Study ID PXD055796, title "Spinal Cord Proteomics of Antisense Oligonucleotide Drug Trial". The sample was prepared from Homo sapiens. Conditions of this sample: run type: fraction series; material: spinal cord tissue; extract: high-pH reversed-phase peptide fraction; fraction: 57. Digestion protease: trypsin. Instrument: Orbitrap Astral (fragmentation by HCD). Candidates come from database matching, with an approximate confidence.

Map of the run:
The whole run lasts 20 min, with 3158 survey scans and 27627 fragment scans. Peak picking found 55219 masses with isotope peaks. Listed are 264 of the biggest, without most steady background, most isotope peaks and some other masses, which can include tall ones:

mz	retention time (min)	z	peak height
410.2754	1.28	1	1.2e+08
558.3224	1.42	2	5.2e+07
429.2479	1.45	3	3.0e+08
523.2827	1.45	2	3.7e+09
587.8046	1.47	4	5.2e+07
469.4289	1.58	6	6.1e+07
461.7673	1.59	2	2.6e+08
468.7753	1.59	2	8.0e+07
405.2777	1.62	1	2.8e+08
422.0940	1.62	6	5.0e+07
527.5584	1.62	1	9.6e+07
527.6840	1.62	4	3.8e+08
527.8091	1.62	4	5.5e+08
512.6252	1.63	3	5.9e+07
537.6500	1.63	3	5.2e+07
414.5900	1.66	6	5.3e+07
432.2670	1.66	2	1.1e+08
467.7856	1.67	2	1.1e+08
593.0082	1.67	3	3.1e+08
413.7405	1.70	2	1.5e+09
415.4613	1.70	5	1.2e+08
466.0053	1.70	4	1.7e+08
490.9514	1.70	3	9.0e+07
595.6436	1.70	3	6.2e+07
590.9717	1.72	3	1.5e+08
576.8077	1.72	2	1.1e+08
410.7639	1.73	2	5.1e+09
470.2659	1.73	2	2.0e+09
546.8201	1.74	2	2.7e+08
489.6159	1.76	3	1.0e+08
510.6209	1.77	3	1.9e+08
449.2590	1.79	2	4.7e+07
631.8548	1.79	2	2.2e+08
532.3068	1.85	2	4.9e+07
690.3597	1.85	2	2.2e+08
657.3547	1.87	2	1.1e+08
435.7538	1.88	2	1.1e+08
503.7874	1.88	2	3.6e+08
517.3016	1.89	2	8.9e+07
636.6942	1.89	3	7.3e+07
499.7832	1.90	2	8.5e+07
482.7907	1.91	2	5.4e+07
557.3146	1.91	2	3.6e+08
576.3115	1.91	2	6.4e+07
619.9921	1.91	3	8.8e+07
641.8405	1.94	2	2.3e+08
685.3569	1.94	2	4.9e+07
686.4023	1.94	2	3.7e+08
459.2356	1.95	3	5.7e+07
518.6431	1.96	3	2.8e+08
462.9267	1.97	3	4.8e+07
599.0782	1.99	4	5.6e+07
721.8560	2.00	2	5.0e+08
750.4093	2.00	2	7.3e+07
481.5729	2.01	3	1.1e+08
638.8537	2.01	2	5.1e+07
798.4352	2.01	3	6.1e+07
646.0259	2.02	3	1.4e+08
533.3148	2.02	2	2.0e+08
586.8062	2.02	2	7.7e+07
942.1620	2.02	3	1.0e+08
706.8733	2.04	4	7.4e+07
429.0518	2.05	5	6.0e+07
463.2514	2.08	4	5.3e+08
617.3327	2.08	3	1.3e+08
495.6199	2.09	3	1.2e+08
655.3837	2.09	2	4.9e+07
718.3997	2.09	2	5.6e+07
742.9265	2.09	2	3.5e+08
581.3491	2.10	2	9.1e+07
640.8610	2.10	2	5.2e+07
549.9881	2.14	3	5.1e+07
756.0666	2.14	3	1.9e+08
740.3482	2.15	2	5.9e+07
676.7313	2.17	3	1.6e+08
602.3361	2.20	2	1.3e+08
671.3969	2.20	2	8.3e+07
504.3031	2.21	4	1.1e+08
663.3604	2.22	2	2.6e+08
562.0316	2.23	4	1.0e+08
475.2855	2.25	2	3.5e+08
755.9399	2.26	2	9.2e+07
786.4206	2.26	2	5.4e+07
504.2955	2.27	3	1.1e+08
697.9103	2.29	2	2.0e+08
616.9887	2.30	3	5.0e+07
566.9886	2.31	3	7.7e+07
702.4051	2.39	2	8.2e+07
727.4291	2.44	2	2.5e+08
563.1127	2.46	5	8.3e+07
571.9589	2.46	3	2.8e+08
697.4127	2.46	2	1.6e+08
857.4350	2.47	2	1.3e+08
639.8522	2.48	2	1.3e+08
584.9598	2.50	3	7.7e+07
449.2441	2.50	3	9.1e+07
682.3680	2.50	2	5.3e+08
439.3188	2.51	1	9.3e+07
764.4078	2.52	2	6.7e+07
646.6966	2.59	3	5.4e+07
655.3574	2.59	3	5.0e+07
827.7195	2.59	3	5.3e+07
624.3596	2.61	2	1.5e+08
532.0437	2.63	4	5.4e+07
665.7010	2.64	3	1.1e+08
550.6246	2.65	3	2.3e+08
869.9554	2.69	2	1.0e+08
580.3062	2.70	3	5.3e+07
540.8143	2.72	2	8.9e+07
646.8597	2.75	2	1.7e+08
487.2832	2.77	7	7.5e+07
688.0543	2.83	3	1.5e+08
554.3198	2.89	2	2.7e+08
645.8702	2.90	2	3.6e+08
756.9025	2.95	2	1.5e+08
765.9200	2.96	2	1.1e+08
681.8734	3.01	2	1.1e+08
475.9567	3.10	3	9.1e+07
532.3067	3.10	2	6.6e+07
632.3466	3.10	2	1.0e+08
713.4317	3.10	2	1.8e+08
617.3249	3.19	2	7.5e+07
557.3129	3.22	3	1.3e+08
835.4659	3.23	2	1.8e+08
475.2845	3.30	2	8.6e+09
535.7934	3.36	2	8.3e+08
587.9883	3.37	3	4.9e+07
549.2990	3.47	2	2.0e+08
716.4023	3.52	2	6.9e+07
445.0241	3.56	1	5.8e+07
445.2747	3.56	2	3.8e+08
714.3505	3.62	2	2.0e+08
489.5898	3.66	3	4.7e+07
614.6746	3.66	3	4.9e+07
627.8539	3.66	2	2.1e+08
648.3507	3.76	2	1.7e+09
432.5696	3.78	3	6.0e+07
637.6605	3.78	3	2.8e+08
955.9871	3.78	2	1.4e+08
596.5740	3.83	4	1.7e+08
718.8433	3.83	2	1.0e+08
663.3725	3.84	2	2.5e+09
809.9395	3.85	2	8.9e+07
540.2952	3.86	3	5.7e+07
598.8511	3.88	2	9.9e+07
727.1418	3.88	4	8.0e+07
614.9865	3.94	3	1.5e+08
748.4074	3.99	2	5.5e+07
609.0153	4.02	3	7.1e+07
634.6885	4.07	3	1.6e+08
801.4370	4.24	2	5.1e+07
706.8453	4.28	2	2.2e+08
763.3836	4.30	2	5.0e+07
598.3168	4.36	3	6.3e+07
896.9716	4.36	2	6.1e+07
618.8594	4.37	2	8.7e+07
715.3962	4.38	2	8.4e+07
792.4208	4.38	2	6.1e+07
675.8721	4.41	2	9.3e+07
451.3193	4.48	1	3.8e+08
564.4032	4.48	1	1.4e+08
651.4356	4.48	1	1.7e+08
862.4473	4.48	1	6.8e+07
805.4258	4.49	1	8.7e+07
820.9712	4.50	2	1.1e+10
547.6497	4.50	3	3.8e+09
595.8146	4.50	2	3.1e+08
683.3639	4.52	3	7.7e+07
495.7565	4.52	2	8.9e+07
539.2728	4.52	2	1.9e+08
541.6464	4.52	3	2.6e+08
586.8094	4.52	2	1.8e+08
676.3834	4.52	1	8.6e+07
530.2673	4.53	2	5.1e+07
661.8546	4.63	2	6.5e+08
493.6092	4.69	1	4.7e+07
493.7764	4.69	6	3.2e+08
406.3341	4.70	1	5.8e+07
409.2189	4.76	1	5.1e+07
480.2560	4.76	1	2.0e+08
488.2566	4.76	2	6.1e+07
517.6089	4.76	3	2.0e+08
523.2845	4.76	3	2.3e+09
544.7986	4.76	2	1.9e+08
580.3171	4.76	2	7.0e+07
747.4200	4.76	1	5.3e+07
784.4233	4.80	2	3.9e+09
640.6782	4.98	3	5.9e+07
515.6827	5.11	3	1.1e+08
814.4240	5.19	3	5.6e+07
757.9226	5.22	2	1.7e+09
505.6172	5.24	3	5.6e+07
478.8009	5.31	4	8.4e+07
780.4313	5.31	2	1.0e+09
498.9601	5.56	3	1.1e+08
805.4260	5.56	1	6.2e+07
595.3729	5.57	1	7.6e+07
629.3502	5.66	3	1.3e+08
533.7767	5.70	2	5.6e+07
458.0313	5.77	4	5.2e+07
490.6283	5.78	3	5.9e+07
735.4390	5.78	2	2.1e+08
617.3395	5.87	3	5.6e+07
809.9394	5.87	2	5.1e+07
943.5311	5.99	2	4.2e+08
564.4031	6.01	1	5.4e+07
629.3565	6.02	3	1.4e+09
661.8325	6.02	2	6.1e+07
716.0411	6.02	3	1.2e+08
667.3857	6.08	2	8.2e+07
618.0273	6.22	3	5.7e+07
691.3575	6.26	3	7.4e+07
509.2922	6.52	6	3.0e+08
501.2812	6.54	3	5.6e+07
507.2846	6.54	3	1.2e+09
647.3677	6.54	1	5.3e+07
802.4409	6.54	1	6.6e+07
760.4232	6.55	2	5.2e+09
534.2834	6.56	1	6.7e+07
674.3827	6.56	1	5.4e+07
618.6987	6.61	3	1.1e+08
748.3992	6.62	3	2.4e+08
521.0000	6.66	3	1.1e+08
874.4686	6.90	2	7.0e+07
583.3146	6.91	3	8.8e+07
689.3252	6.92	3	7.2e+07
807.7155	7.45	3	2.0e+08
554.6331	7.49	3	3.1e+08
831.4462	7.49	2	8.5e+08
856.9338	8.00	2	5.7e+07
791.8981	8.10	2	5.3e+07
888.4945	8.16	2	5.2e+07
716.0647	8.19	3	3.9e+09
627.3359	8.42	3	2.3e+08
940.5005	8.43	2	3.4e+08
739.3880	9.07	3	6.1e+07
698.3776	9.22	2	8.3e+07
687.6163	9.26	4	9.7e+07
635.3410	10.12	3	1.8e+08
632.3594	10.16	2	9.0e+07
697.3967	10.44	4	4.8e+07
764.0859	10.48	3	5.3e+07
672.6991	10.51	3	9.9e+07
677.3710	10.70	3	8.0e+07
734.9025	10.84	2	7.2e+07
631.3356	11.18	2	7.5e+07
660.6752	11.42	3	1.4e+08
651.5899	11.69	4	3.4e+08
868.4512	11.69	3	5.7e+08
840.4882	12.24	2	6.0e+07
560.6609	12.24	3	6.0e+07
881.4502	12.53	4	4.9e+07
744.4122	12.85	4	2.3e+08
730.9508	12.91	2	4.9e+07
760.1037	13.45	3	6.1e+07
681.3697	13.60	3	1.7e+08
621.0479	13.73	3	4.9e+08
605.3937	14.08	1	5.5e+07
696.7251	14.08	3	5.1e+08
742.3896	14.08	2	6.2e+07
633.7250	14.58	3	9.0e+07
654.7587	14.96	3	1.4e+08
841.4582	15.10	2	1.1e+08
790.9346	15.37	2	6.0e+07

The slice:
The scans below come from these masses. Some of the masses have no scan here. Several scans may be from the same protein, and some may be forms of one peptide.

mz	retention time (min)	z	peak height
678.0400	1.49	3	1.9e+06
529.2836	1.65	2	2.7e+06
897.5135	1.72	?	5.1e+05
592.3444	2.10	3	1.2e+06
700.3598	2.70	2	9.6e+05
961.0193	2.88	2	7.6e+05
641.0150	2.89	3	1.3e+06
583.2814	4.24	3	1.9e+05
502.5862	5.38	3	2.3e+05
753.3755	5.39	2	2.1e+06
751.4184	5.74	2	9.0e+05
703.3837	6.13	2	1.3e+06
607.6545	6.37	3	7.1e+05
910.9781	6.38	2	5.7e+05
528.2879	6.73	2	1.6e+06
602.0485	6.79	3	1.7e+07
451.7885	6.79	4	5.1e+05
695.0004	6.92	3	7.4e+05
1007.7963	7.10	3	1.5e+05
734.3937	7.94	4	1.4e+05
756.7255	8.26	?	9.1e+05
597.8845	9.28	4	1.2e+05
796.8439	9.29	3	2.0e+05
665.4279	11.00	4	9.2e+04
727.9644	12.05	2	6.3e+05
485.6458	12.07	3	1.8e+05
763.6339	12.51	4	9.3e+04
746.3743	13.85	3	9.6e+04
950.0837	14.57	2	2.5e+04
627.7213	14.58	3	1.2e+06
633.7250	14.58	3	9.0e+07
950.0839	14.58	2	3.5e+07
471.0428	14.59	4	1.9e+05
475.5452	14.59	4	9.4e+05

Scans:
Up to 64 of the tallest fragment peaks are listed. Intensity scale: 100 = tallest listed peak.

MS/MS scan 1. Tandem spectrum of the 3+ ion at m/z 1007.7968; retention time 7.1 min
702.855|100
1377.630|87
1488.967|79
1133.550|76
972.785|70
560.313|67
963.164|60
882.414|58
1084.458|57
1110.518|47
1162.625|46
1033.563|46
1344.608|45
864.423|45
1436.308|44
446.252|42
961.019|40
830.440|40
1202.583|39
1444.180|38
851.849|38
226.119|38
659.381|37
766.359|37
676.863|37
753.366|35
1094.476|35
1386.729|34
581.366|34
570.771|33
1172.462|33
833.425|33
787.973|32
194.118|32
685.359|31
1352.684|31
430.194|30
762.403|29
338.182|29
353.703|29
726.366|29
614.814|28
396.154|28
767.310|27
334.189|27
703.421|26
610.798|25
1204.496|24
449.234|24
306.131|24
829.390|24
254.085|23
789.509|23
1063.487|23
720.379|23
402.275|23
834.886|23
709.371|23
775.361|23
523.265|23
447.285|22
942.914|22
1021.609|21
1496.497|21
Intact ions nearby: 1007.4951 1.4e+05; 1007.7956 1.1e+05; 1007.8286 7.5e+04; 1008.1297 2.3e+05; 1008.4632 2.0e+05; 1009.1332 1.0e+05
Fragment ions: none
Suggested sequence: no peptide assigned

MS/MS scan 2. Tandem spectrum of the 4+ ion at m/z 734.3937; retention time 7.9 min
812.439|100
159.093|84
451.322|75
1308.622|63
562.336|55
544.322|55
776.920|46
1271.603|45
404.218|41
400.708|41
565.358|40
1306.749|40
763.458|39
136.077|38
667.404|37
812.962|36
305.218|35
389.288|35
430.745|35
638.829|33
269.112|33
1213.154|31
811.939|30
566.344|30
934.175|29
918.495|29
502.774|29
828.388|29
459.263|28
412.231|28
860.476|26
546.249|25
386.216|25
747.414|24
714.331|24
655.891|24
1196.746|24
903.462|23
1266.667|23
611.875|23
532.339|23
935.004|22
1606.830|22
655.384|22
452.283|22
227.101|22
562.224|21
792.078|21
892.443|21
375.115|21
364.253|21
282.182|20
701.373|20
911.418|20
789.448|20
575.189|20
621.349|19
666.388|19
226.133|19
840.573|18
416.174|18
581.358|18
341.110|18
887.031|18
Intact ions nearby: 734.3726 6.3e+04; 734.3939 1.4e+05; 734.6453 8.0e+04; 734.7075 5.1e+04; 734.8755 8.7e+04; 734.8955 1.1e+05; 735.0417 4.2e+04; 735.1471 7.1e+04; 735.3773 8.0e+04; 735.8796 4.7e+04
Fragment ions: tag ion = 305.22, y1 = 451.32, b5++ = 562.34, y2 = 566.34, b6++ = 611.88, b7++ = 655.38, b7++ isotope = 655.89, y3 = 667.40, b10++ = 776.92, b11++ = 812.44, b12-NH3++ = 860.48, b11-NH3 = 1606.83
Suggested sequence: (tmtpro)-K(tmtpro)EGEAVSAGDALC(cam)EIETDK(tmtpro)
Conf.: 90%
Lower-ranked matches: nothing close

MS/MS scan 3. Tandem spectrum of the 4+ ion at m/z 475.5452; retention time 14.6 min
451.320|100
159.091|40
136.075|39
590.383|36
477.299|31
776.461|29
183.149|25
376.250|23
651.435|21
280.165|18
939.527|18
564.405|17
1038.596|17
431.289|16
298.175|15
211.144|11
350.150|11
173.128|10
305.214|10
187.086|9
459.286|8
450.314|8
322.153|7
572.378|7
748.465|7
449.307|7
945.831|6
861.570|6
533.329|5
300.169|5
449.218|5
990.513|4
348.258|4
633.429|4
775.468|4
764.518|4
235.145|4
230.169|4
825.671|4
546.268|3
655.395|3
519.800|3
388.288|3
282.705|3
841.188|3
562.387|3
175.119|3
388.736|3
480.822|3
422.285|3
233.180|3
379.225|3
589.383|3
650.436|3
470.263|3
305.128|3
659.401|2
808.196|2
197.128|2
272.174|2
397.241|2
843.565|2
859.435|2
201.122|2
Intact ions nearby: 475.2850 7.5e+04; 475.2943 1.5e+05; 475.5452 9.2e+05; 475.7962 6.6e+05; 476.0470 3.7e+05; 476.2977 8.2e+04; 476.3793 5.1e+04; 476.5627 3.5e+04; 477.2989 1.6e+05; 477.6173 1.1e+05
Fragment ions: Y immonium = 136.08, W immonium = 159.09, LS-CO internal = 173.13, PL-CO internal = 183.15, VP internal = 197.13, LS internal = 201.12, PL internal = 211.14, LW-CO internal = 272.17, PLS-H2O internal = 280.17, y2++ = 282.71, PLS internal = 298.18, LW internal = 300.17, tag ion = 305.21, WY-CO internal = 322.15, a1 = 348.26, WY internal = 350.15, b1 = 376.25, VPLS internal = 397.24, y5-H2O++ = 422.29, y5++ = 431.29, WYV internal = 449.22, a2 = 449.31, y1 = 451.32, b2-H2O = 459.29, b2 = 477.30, y6++ = 480.82, WYVP internal = 546.27, a3 = 562.39, y2 = 564.41, b3-H2O = 572.38, b3 = 590.38, y3-H2O = 633.43, y3 = 651.44, y8++ = 655.40, a4 = 748.47, y4 = 764.52, b4 = 776.46, y5-H2O = 843.57, y5 = 861.57, b5 = 939.53, b6 = 1038.60
Suggested sequence: (tmtpro)-ATLWYVPLSLK(tmtpro)
Conf.: 99%
Lower-ranked matches: nothing close

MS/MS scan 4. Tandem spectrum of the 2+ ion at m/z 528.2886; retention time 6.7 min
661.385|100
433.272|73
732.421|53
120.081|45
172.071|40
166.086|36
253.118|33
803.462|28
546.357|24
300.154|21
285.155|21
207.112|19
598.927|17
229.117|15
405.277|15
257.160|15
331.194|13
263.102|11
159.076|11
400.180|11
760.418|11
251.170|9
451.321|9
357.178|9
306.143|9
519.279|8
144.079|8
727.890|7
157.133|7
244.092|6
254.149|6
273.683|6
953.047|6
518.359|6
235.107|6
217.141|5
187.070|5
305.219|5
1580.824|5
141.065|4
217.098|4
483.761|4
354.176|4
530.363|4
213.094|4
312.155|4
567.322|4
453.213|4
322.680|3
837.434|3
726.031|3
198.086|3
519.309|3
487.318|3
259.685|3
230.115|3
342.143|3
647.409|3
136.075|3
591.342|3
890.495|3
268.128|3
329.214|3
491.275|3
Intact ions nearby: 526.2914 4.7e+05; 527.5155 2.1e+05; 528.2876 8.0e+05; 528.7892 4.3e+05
Fragment ions: F immonium = 120.08, AS-H2O internal = 141.07, AS internal = 159.08, y1 = 166.09, DA internal = 187.07, ID internal = 229.12, AAS internal = 230.12, y2-H2O = 235.11, y2 = 253.12, IDA internal = 300.15, y3-H2O = 306.14, a1 = 405.28, b1 = 433.27, a2 = 518.36, precursor-H2O++ = 519.28, b2 = 546.36, b3 = 661.39, b4 = 732.42, b5 = 803.46, b6 = 890.50
Suggested sequence: (tmtpro)-QIDAASF
Conf.: 99%
Lower-ranked matches: nothing close

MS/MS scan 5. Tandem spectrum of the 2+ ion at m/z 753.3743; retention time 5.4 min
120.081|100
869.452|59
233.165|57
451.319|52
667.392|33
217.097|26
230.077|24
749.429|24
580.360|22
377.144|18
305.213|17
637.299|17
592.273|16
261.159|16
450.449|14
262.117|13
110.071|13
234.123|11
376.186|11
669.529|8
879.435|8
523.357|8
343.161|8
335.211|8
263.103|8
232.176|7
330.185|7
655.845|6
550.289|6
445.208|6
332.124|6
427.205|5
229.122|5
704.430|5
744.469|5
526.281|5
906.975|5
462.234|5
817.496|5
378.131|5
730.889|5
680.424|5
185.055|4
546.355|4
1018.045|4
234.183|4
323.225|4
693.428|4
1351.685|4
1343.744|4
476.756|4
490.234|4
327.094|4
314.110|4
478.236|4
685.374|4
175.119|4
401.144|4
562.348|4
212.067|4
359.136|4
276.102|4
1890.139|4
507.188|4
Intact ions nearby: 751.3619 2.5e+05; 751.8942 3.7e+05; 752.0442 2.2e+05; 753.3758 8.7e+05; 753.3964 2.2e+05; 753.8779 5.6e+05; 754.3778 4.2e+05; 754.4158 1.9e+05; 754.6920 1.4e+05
Fragment ions: F immonium = 120.08, DN internal = 230.08, a2 = 233.17, NF-CO internal = 234.12, b2 = 261.16, NF internal = 262.12, FD internal = 263.10, tag ion = 305.21, LDN internal = 343.16, b3 = 376.19, DNF internal = 377.14, y1 = 451.32, a4 = 462.23, b4 = 490.23, y2-H2O = 562.35, y2 = 580.36, b5 = 637.30, y3 = 667.39, y5 = 869.45
Suggested sequence: FLDNFDSSEK(tmtpro)
Conf.: 99%
Lower-ranked matches: nothing close

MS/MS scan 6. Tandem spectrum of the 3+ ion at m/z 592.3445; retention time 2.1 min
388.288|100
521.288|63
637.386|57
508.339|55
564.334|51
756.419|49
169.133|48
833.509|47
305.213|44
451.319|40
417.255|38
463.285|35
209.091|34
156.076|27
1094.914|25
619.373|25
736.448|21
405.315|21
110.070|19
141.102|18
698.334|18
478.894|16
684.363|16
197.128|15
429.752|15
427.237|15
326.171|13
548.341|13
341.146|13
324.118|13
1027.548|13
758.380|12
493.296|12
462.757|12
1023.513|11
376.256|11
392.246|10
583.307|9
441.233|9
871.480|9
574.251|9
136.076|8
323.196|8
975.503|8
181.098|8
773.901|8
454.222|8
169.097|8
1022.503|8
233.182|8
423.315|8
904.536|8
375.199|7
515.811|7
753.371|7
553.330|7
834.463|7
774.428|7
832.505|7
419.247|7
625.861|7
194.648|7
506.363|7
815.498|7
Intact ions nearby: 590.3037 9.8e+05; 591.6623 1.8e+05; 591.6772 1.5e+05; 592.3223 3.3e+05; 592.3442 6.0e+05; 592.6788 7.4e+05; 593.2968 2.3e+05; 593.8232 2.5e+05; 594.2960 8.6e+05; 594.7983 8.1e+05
Fragment ions: b2-H2O = 209.09, tag ion = 305.21, b3-H2O = 324.12, PVE internal = 326.17, y5++ = 417.26, b5-H2O++ = 427.24, y1 = 451.32, b6-H2O++ = 462.76, y2 = 508.34, y3-H2O = 619.37, y3 = 637.39, y4 = 736.45, b4-H2O = 756.42, b4 = 774.43, y5-H2O = 815.50, y5 = 833.51, b5 = 871.48, y6 = 904.54
Suggested sequence: EPDK(tmtpro)PAPVEGK(tmtpro)
Conf.: 99%
Lower-ranked matches: nothing close

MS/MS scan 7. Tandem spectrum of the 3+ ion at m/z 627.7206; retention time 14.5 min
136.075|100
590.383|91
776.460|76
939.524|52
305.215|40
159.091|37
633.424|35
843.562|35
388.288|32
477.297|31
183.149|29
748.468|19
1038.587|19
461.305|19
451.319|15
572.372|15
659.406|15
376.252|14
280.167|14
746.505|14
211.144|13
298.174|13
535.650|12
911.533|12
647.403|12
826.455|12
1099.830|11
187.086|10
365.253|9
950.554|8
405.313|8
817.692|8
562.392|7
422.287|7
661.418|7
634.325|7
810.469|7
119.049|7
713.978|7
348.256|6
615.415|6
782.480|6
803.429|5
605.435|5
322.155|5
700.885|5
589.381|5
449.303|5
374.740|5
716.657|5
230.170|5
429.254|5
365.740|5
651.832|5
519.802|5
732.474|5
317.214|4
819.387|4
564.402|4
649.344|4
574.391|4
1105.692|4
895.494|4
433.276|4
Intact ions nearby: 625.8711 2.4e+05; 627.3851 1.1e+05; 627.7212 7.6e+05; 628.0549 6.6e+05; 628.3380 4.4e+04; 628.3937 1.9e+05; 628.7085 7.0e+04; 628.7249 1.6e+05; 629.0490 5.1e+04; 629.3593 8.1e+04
Compared with scan 3, this peptide measures about 18.01 Da lighter. Recurring here: that scan's b1, b2, b3, b4, b5, b6, y1 and y2. Moved by the same mass, divided by the ion's charge: that scan's y3 to 633.42, y4 to 746.51, y5 to 843.56, y5++ to 422.29.
Fragment ions: Y immonium = 136.08, W immonium = 159.09, PL-CO internal = 183.15, PL internal = 211.14, PLS(-h2o) internal = 280.17, tag ion = 305.22, y3++ = 317.21, a1 = 348.26, b1 = 376.25, y5++ = 422.29, a2 = 449.30, y1 = 451.32, b2 = 477.30, a3 = 562.39, y2 = 564.40, b3-H2O = 572.37, b3 = 590.38, y3-H2O = 615.42, y3 = 633.42, y4 = 746.51, a4 = 748.47, b4 = 776.46, y5 = 843.56, a5 = 911.53, b5 = 939.52, b6 = 1038.59, y7 = 1105.69
Suggested sequence: (tmtpro)-ATLWYVPLS(-h2o)LK(tmtpro)
Conf.: 90%
Lower-ranked matches: nothing close

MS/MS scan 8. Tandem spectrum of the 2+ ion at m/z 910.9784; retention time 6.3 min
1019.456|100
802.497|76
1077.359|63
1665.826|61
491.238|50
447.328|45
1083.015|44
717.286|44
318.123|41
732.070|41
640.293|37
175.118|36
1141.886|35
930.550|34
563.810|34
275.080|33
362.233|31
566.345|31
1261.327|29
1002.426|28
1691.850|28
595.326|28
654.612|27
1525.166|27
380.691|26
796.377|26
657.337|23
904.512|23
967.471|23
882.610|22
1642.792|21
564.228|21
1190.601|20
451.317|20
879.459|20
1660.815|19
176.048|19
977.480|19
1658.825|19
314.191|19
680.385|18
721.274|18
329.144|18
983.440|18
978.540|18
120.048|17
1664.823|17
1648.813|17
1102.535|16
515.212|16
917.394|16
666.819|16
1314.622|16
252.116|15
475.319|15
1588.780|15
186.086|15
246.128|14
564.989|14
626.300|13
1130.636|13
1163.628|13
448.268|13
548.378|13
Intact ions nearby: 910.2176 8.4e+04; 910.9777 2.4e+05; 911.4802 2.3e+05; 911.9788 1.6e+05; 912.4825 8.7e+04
Fragment ions: y1 = 175.12, y2-NH3 = 318.12, QAE internal = 329.14, b1 = 362.23, a2 = 447.33, b2 = 475.32, y4 = 491.24, b5 = 802.50, b6 = 930.55, y9-NH3 = 1002.43, y9 = 1019.46, b8 = 1130.64
Suggested sequence: (tmtpro)-GLVLDQAEAEGVC(cam)R
Conf.: 99%
Lower-ranked matches: nothing close

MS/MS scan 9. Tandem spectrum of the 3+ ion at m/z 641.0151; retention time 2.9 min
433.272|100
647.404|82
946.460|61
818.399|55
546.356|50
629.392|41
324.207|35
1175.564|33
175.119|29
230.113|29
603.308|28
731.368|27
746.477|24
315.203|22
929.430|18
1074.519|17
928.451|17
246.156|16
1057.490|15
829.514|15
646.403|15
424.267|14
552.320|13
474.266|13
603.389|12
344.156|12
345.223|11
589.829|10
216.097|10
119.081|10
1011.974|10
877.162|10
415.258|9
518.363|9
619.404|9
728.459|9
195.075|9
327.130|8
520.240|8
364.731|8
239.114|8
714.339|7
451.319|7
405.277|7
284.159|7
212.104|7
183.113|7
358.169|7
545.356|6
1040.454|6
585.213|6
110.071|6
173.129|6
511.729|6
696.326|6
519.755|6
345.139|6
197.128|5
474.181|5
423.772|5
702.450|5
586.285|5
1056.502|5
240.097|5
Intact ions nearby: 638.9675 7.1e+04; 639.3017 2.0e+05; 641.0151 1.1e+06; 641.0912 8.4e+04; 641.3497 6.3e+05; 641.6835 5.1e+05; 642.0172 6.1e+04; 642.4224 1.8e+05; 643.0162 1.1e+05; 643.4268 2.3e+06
Fragment ions: y1 = 175.12, TQ-H2O internal = 212.10, QS internal = 216.10, TQ internal = 230.11, y2 = 246.16, SQE-H2O internal = 327.13, QQS internal = 344.16, SQE internal = 345.14, y3 = 345.22, TQQ internal = 358.17, a1 = 405.28, b1 = 433.27, SQEE internal = 474.18, y4 = 474.27, a2 = 518.36, b2 = 546.36, y5-NH3 = 586.29, y5 = 603.31, a3 = 619.40, b3-H2O = 629.39, b3 = 647.40, y6-NH3 = 714.34, b4-H2O = 728.46, y6 = 731.37, b4 = 746.48, y7 = 818.40, b5-H2O = 829.51, y8-H2O = 928.45, y8-NH3 = 929.43, y8 = 946.46, y9-H2O = 1056.50, y9-NH3 = 1057.49, y9 = 1074.52, y10 = 1175.56
Suggested sequence: (tmtpro)-QLTVTQQSQEEVAR
Conf.: 99%
Lower-ranked matches: nothing close

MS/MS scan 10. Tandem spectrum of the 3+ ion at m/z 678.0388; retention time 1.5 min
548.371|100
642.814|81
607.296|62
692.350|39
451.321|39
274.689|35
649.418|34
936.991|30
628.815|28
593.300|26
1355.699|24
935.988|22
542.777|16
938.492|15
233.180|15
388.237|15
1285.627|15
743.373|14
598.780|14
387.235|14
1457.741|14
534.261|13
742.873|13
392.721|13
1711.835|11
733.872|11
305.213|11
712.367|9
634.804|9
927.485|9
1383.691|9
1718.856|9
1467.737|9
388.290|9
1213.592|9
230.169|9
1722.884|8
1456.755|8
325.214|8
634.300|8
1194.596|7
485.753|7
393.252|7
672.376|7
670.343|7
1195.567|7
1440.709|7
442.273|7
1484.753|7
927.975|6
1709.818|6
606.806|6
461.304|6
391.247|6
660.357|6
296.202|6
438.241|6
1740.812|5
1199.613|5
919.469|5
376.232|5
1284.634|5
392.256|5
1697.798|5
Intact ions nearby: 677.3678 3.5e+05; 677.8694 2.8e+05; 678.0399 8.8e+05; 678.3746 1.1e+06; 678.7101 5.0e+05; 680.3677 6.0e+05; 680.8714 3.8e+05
Fragment ions: y2++ = 274.69, tag ion = 305.21, y3++ = 325.21, b4++ = 392.72, b1 = 442.27, y1 = 451.32, b6++ = 485.75, b7-NH3++ = 534.26, b7++ = 542.78, y2 = 548.37, b8-NH3++ = 598.78, b8++ = 607.30, b9-NH3++ = 634.30, b9-NH3++ isotope = 634.80, b9++ = 642.81, y3 = 649.42, b10++ = 692.35, b11-H2O++ = 733.87, b11++ = 742.87, b11++ isotope = 743.37, b8-H2O = 1195.57, b8 = 1213.59, b9 = 1284.63, a10 = 1355.70, b10 = 1383.69, b11 = 1484.75
Suggested sequence: (tmtpro)-HRGEGENEAVTPK(tmtpro)
Conf.: 99%
Lower-ranked matches: nothing close

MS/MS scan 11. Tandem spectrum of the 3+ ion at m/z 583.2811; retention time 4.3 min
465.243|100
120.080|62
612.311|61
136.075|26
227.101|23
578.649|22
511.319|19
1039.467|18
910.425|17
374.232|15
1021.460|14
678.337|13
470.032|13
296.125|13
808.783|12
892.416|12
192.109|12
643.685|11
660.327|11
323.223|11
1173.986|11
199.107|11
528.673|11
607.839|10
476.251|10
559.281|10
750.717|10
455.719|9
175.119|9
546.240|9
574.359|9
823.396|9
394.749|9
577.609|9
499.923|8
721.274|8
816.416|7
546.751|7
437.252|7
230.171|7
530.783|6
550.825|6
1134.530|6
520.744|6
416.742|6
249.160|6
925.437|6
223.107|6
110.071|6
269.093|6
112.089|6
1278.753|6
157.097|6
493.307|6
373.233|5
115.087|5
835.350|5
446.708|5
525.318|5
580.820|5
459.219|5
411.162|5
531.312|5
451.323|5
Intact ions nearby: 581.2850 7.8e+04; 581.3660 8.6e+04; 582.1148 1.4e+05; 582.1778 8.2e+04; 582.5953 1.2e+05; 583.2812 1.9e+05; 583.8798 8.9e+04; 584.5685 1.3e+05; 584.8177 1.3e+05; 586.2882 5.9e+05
Fragment ions: F immonium = 120.08, Y immonium = 136.08, y1 = 175.12, PE-CO internal = 199.11, PE internal = 227.10, a1 = 437.25, y8-H2O++ = 446.71, y8++ = 455.72, y4-NH3 = 459.22, b1 = 465.24, y4 = 476.25, y5 = 559.28, precursor-NH3+++ = 577.61, b2 = 612.31, y6 = 660.33, y7 = 823.40, y8-H2O = 892.42, y8 = 910.43, b5 = 925.44, y9-H2O = 1021.46, y9 = 1039.47
Suggested sequence: (tmtpro)-C(cam)FPESYTT(-h2o)EATR
Conf.: 70%
Lower-ranked matches: (tmtpro)-C(cam)FPESYT(-h2o)TEATR (10%)

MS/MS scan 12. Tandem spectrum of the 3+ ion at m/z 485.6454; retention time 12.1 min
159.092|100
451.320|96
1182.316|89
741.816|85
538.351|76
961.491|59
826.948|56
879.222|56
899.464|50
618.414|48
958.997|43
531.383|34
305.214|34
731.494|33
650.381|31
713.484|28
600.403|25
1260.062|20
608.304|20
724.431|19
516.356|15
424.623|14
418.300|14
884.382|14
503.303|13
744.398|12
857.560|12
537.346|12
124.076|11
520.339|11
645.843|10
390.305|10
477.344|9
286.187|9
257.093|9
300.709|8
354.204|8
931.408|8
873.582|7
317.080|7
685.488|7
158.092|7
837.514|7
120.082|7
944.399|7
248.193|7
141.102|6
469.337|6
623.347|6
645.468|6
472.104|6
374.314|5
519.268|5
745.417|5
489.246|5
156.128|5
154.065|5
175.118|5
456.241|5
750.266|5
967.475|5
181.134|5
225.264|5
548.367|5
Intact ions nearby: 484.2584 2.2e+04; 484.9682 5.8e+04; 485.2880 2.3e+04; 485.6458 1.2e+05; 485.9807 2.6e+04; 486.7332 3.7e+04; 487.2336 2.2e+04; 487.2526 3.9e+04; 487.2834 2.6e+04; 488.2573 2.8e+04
Fragment ions: W immonium = 159.09, tag ion = 305.21, y3-NH3++ = 354.20, a1 = 390.31, b1 = 418.30, y1 = 451.32, y2-H2O = 520.34, b2 = 531.38, y2 = 538.35, b3-H2O = 600.40, b3 = 618.41, b4-H2O = 713.48, y3 = 724.43, b4 = 731.49, y4 = 837.51
Suggested sequence: (tmtpro)-IISLWSK(tmtpro)
Conf.: 99%
Lower-ranked matches: nothing close

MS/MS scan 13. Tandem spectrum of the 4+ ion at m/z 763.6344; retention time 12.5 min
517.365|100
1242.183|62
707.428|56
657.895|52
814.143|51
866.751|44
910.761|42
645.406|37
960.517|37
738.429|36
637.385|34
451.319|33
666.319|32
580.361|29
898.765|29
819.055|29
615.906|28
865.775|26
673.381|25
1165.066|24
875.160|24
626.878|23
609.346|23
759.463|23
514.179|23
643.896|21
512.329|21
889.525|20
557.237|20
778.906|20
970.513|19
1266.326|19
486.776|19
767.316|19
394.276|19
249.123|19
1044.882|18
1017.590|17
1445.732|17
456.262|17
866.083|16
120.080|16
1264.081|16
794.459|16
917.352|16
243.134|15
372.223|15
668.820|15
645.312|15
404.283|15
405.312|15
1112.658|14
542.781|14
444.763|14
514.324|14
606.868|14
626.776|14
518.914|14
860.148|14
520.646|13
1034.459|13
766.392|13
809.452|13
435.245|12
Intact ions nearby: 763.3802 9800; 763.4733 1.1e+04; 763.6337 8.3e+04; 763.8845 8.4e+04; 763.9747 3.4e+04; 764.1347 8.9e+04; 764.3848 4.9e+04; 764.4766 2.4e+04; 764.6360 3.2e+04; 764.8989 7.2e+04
Fragment ions: F immonium = 120.08, b1 = 404.28, y5++ = 435.25, y1 = 451.32, b2 = 517.37, y2 = 580.36, y3 = 637.39, y4 = 738.43, b4 = 759.46, y6 = 970.51
Suggested sequence: (tmtpro)-VIQNEFTVGEEC(cam)ELETMTGEK(tmtpro)
Conf.: 90%
Lower-ranked matches: nothing close

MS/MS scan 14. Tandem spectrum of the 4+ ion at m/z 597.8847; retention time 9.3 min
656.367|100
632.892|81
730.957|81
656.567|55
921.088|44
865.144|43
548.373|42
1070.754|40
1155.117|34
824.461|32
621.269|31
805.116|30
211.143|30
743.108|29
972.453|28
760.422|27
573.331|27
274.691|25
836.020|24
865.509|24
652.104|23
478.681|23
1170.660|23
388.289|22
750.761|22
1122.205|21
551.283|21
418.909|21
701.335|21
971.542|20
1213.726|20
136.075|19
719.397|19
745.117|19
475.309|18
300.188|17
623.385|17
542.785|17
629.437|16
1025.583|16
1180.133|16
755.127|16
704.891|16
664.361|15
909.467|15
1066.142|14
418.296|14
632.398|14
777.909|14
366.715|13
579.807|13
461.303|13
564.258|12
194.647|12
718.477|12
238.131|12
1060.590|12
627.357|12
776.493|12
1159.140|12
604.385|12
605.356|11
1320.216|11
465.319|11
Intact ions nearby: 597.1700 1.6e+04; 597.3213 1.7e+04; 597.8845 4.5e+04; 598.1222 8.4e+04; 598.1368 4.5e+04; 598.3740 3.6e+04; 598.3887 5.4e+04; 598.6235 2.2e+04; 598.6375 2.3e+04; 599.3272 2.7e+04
Fragment ions: y2++ = 274.69, y2 = 548.37, b3 = 605.36, b6++ = 632.89, y4 = 718.48, b4 = 719.40, b8++ = 730.96, b10++ = 836.02, b12++ = 921.09
Suggested sequence: (tmtpro)-NVSNLK(tmtpro)PVPLIGPK(tmtpro)
Conf.: 90%
Lower-ranked matches: nothing close

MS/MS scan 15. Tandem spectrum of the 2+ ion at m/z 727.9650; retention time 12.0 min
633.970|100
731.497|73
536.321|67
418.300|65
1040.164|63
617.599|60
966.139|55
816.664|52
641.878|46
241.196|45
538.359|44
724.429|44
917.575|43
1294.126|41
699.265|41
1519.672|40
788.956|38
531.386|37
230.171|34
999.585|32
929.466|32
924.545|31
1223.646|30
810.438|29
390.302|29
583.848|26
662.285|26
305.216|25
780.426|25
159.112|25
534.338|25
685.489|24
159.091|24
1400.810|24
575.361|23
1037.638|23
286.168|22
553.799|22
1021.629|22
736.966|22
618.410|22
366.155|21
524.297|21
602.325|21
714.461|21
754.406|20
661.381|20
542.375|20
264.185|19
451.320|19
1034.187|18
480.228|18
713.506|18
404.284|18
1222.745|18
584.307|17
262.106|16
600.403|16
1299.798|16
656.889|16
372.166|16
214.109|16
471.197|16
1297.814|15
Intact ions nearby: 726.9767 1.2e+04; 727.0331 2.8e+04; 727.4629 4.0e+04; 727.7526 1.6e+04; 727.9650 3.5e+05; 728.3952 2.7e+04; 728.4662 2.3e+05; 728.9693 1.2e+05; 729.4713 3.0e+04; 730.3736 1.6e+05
Same neutral mass as scan 12, at another charge and at about the same time. Shared peaks include scan 12's b1, b2, b3, b4, y1, y2 and y3.
Fragment ions: W immonium = 159.09, tag ion = 305.22, a1 = 390.30, b1 = 418.30, y1 = 451.32, b2 = 531.39, y2 = 538.36, b3-H2O = 600.40, b3 = 618.41, y3 = 724.43, b4 = 731.50, b5 = 917.58, y5 = 924.55, y6 = 1037.64
Suggested sequence: (tmtpro)-IISLWSK(tmtpro)
Conf.: 99%
Lower-ranked matches: nothing close

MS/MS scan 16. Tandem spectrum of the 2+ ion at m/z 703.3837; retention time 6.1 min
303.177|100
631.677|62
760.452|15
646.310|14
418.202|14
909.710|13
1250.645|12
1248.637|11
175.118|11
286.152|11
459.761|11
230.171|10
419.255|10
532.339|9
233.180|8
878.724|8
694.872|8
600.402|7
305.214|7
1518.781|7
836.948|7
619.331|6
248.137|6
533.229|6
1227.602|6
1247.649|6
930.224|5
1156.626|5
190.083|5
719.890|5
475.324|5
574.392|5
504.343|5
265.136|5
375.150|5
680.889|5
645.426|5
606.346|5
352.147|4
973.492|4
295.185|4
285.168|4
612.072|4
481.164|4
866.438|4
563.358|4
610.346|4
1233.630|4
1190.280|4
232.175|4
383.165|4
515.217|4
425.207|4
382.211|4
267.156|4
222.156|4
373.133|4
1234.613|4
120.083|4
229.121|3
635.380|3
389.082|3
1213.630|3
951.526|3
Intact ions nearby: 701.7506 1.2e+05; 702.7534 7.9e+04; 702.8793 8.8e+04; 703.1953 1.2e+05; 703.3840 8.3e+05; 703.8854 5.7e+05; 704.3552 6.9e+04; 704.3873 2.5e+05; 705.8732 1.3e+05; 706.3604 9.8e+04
Fragment ions: y1 = 175.12, y2-H2O = 285.17, y2-NH3 = 286.15, y2 = 303.18, tag ion = 305.21, y3 = 418.20, b1 = 419.26, a2 = 504.34, y4-H2O = 515.22, b2 = 532.34, y4 = 533.23, b3 = 645.43, y5 = 646.31, precursor-NH3++ = 694.87, b4 = 760.45, b8-H2O = 1213.63
Suggested sequence: (tmtpro)-NLIDLDDQR
Conf.: 99%
Lower-ranked matches: nothing close

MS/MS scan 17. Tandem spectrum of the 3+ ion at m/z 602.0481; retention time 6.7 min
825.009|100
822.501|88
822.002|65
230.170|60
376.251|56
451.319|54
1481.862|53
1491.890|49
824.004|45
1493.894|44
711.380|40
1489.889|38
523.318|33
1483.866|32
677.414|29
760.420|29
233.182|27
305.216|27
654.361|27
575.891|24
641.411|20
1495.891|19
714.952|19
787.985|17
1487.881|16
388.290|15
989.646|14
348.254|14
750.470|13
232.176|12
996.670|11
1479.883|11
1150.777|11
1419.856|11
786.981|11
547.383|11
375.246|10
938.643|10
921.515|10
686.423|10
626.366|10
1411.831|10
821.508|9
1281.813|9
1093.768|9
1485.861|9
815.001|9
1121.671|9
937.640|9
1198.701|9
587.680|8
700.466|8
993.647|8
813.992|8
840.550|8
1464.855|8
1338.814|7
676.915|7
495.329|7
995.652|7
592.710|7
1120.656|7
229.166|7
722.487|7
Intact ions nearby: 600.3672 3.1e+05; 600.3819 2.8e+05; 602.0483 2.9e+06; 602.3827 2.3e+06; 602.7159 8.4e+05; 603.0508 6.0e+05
Fragment ions: tag ion = 305.22, a1 = 348.25, b1 = 376.25, y1 = 451.32, a2 = 495.33, b2 = 523.32, y4++ = 547.38, y5++ = 575.89, a3 = 626.37, y6++ = 641.41, b3 = 654.36, b7++ = 677.41, GPLK(tmtpro) internal = 700.47, b4 = 711.38, y7++ = 714.95, b6 = 921.52, y4 = 1093.77, y5 = 1150.78, y6 = 1281.81
Suggested sequence: (tmtpro)-AFMGPLK(tmtpro)K(tmtpro)
Conf.: 99%
Lower-ranked matches: nothing close

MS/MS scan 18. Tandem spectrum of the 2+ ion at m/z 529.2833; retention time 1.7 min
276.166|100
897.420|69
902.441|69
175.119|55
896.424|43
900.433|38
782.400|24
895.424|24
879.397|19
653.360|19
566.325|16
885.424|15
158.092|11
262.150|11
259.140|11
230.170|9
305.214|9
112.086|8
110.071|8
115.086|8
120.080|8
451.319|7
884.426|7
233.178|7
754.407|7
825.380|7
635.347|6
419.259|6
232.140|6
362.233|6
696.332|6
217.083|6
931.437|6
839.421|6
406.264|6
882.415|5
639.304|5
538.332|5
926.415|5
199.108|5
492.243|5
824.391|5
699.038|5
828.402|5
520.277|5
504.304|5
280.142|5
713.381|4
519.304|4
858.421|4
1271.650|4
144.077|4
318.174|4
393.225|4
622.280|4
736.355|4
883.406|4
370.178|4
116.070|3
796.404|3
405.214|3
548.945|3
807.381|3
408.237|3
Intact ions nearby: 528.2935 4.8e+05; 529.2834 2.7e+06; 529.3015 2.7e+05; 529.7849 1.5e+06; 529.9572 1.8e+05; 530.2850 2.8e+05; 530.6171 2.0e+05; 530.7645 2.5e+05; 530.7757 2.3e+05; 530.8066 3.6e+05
Fragment ions: R-NH3 immonium = 112.09, F immonium = 120.08, y1-NH3 = 158.09, y1 = 175.12, y2-NH3 = 259.14, y2 = 276.17, tag ion = 305.21, b1 = 362.23, y3 = 405.21, b2 = 419.26, y4 = 492.24, precursor-H2O++ = 520.28, a3 = 538.33, b3 = 566.33, y5-NH3 = 622.28, b4-H2O = 635.35, y5 = 639.30, b4 = 653.36, y6 = 696.33, a5 = 754.41, b5 = 782.40
Suggested sequence: (tmtpro)-GGFSETR
Conf.: 99%
Lower-ranked matches: nothing close

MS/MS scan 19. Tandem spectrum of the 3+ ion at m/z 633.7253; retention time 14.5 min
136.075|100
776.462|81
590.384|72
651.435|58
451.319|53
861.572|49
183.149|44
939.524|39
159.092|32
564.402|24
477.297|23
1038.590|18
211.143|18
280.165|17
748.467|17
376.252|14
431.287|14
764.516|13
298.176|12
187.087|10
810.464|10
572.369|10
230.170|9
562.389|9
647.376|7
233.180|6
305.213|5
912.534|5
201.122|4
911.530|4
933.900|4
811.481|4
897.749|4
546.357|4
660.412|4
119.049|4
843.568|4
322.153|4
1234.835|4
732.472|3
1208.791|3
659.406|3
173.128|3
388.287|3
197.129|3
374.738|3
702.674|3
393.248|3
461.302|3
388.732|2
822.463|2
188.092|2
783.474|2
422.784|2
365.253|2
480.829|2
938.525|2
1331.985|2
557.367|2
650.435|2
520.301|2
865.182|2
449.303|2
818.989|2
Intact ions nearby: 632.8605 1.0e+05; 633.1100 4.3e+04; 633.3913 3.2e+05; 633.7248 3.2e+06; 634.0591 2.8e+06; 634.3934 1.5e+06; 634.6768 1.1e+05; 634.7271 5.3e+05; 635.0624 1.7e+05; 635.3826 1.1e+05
The same neutral mass as scan 3, at another charge and at about the same time. Shared peaks include scan 3's b6, y1, y2, y3, y4, y5, y5++ and y6++.
Fragment ions: Y immonium = 136.08, W immonium = 159.09, LS-CO internal = 173.13, PL-CO internal = 183.15, VP internal = 197.13, LS internal = 201.12, PL internal = 211.14, PLS-H2O internal = 280.17, PLS internal = 298.18, tag ion = 305.21, b1 = 376.25, y5++ = 431.29, a2 = 449.30, y1 = 451.32, b2 = 477.30, y6++ = 480.83, a3 = 562.39, y2 = 564.40, b3-H2O = 572.37, b3 = 590.38, y3 = 651.44, a4 = 748.47, y4 = 764.52, b4 = 776.46, y5-H2O = 843.57, y5 = 861.57, a5 = 911.53, b5 = 939.52, b6 = 1038.59
Suggested sequence: (tmtpro)-ATLWYVPLSLK(tmtpro)
Conf.: 99%
Lower-ranked matches: nothing close

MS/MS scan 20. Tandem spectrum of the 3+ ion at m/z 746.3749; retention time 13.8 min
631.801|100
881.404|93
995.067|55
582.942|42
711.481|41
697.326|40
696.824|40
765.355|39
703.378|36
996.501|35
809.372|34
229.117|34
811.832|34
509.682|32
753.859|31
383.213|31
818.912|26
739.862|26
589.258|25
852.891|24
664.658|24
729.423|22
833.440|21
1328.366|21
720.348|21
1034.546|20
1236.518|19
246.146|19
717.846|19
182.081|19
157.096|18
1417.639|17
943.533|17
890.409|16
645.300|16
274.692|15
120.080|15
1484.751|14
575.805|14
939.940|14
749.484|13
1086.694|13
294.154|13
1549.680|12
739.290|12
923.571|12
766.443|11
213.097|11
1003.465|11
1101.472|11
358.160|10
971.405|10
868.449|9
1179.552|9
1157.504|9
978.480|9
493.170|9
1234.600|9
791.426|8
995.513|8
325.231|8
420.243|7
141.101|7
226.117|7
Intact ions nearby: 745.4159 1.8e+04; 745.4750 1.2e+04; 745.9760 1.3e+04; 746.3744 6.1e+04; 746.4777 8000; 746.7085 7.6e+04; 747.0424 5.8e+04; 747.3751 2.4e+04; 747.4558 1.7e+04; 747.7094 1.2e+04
Fragment ions: y2-NH3 = 229.12, y2 = 246.15, b8++ = 631.80, b9++ = 697.33, b4 = 720.35, b10++ = 753.86, b11-H2O++ = 809.37, b5 = 833.44, b12-H2O++ = 852.89, b13-H2O++ = 881.40, b13++ = 890.41, b14++ = 939.94, b6-H2O = 978.48, b6 = 996.50
Suggested sequence: (tmtpro)-EGNDLYHEMIESGVINL
Conf.: 99%
Lower-ranked matches: nothing close

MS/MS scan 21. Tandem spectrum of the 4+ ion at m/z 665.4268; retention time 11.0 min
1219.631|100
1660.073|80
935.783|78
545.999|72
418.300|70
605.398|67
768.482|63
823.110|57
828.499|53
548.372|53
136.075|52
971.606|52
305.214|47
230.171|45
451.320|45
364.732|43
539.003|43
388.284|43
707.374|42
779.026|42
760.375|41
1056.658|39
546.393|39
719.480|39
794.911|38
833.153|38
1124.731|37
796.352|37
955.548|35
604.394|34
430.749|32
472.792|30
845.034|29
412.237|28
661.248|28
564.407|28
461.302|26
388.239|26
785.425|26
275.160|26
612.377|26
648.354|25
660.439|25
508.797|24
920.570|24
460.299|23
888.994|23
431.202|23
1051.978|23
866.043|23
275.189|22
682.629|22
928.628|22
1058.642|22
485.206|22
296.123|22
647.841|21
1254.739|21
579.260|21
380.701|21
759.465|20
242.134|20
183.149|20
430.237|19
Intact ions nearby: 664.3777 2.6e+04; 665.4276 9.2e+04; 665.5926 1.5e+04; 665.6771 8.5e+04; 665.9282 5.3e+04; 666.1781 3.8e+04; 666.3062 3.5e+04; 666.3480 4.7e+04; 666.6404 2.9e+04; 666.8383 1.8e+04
Fragment ions: tag ion = 305.21, b1 = 418.30, y1 = 451.32, y2 = 548.37, y3 = 605.40, a3 = 660.44, b8-NH3++ = 759.47, y9++ = 779.03, b10++ = 866.04, y6 = 928.63, y8 = 1124.73
Suggested sequence: (tmtpro)-LRNVSN(deam)LK(tmtpro)PVPLIGPK(tmtpro)
Conf.: 30%
Lower-ranked matches: (tmtpro)-LRN(deam)VSNLK(tmtpro)PVPLIGPK(tmtpro) (25%)

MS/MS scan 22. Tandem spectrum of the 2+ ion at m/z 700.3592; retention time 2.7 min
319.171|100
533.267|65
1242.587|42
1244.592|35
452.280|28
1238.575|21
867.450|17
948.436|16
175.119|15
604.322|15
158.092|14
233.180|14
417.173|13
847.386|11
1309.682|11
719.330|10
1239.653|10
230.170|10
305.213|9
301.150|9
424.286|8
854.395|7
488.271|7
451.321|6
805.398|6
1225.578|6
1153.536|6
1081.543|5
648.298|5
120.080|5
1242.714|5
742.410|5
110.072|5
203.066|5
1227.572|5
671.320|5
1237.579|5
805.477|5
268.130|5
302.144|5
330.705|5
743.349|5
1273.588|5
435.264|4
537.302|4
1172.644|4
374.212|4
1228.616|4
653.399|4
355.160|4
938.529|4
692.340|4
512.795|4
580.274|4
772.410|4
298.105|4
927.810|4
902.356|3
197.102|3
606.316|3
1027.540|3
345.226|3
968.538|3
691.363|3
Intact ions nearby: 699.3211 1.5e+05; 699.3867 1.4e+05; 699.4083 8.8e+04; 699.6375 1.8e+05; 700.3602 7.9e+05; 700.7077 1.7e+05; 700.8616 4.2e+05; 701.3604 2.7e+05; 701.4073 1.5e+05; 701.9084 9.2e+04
Fragment ions: F immonium = 120.08, y1-NH3 = 158.09, y1 = 175.12, DS internal = 203.07, TQA internal = 301.15, y3-NH3 = 302.14, tag ion = 305.21, y3 = 319.17, y4-NH3 = 417.17, a1 = 424.29, b1 = 452.28, y5 = 533.27, y6 = 648.30, y7 = 719.33, y8 = 847.39, b5 = 867.45, y9 = 948.44, b7 = 1081.54
Suggested sequence: (tmtpro)-FTQADVDSGR
Conf.: 99%
Lower-ranked matches: nothing close

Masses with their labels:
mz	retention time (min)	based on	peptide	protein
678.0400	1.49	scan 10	(tmtpro)-HRGEGENEAVTPK(tmtpro)	RTN1
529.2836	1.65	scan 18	(tmtpro)-GGFSETR	EPB41L1
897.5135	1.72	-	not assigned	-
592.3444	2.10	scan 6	EPDK(tmtpro)PAPVEGK(tmtpro)	RTN1
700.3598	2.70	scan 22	(tmtpro)-FTQADVDSGR	CSPG4
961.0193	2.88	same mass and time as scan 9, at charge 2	(tmtpro)-QLTVTQQSQEEVAR	HIP1R
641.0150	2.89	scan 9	(tmtpro)-QLTVTQQSQEEVAR	HIP1R
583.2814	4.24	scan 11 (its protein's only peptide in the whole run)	(tmtpro)-C(cam)FPESYTT(-h2o)EATR (uncertain)	BLMH, if the peptide is right (rests on one peptide)
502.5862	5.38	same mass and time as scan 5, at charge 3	FLDNFDSSEK(tmtpro)	CAPS
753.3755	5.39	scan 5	FLDNFDSSEK(tmtpro)	CAPS
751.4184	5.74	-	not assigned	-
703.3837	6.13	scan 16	(tmtpro)-NLIDLDDQR	TMEM63C
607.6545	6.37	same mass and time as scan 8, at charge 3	(tmtpro)-GLVLDQAEAEGVC(cam)R	CAPS
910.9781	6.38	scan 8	(tmtpro)-GLVLDQAEAEGVC(cam)R	CAPS
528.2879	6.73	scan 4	(tmtpro)-QIDAASF	SCCPDH
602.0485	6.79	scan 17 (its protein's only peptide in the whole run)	(tmtpro)-AFMGPLK(tmtpro)K(tmtpro)	RPL3 (rests on one peptide)
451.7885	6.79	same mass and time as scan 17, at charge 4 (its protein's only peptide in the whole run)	(tmtpro)-AFMGPLK(tmtpro)K(tmtpro)	RPL3 (rests on one peptide)
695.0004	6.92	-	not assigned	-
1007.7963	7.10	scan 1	not assigned	-
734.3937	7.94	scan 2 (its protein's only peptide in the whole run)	(tmtpro)-K(tmtpro)EGEAVSAGDALC(cam)EIETDK(tmtpro)	PDHX (rests on one peptide)
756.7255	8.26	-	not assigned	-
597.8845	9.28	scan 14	(tmtpro)-NVSNLK(tmtpro)PVPLIGPK(tmtpro)	SCCPDH
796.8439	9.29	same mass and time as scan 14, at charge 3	(tmtpro)-NVSNLK(tmtpro)PVPLIGPK(tmtpro)	SCCPDH
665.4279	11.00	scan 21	(tmtpro)-LRNVSN(deam)LK(tmtpro)PVPLIGPK(tmtpro) (only a guess)	SCCPDH, if the peptide is right
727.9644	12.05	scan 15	(tmtpro)-IISLWSK(tmtpro)	GRAMD2B
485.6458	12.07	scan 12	(tmtpro)-IISLWSK(tmtpro)	GRAMD2B
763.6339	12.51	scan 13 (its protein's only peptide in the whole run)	(tmtpro)-VIQNEFTVGEEC(cam)ELETMTGEK(tmtpro)	FABP1 (or a close relative) (rests on one peptide)
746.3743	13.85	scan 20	(tmtpro)-EGNDLYHEMIESGVINL	ATP5F1B
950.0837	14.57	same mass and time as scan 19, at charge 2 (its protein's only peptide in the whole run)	(tmtpro)-ATLWYVPLSLK(tmtpro)	ACOT7 (rests on one peptide)
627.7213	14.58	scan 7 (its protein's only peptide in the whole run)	(tmtpro)-ATLWYVPLS(-h2o)LK(tmtpro)	ACOT7 (rests on one peptide)
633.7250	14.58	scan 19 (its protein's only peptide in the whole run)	(tmtpro)-ATLWYVPLSLK(tmtpro)	ACOT7 (rests on one peptide)
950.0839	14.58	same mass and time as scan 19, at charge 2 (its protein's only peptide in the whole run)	(tmtpro)-ATLWYVPLSLK(tmtpro)	ACOT7 (rests on one peptide)
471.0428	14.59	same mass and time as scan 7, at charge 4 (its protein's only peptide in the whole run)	(tmtpro)-ATLWYVPLS(-h2o)LK(tmtpro)	ACOT7 (rests on one peptide)
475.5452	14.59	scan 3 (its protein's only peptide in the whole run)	(tmtpro)-ATLWYVPLSLK(tmtpro)	ACOT7 (rests on one peptide)

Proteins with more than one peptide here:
- Scans 4 and 14: 2 peptides of Saccharopine dehydrogenase-like oxidoreductase (SCCPDH, Q8NBX0). These scans cover residues 215-228 and 330-336 of its 429 residues. Scan 21 may belong here too.
- Scans 5 and 8: 2 peptides of Calcyphosin (CAPS, Q13938). These scans cover residues 140-153 and 230-239 of its 275 residues.
- Scans 6 and 10: 2 peptides of Reticulon-1 (RTN1, Q16799). These scans cover residues 24-36 and 238-248 of its 776 residues.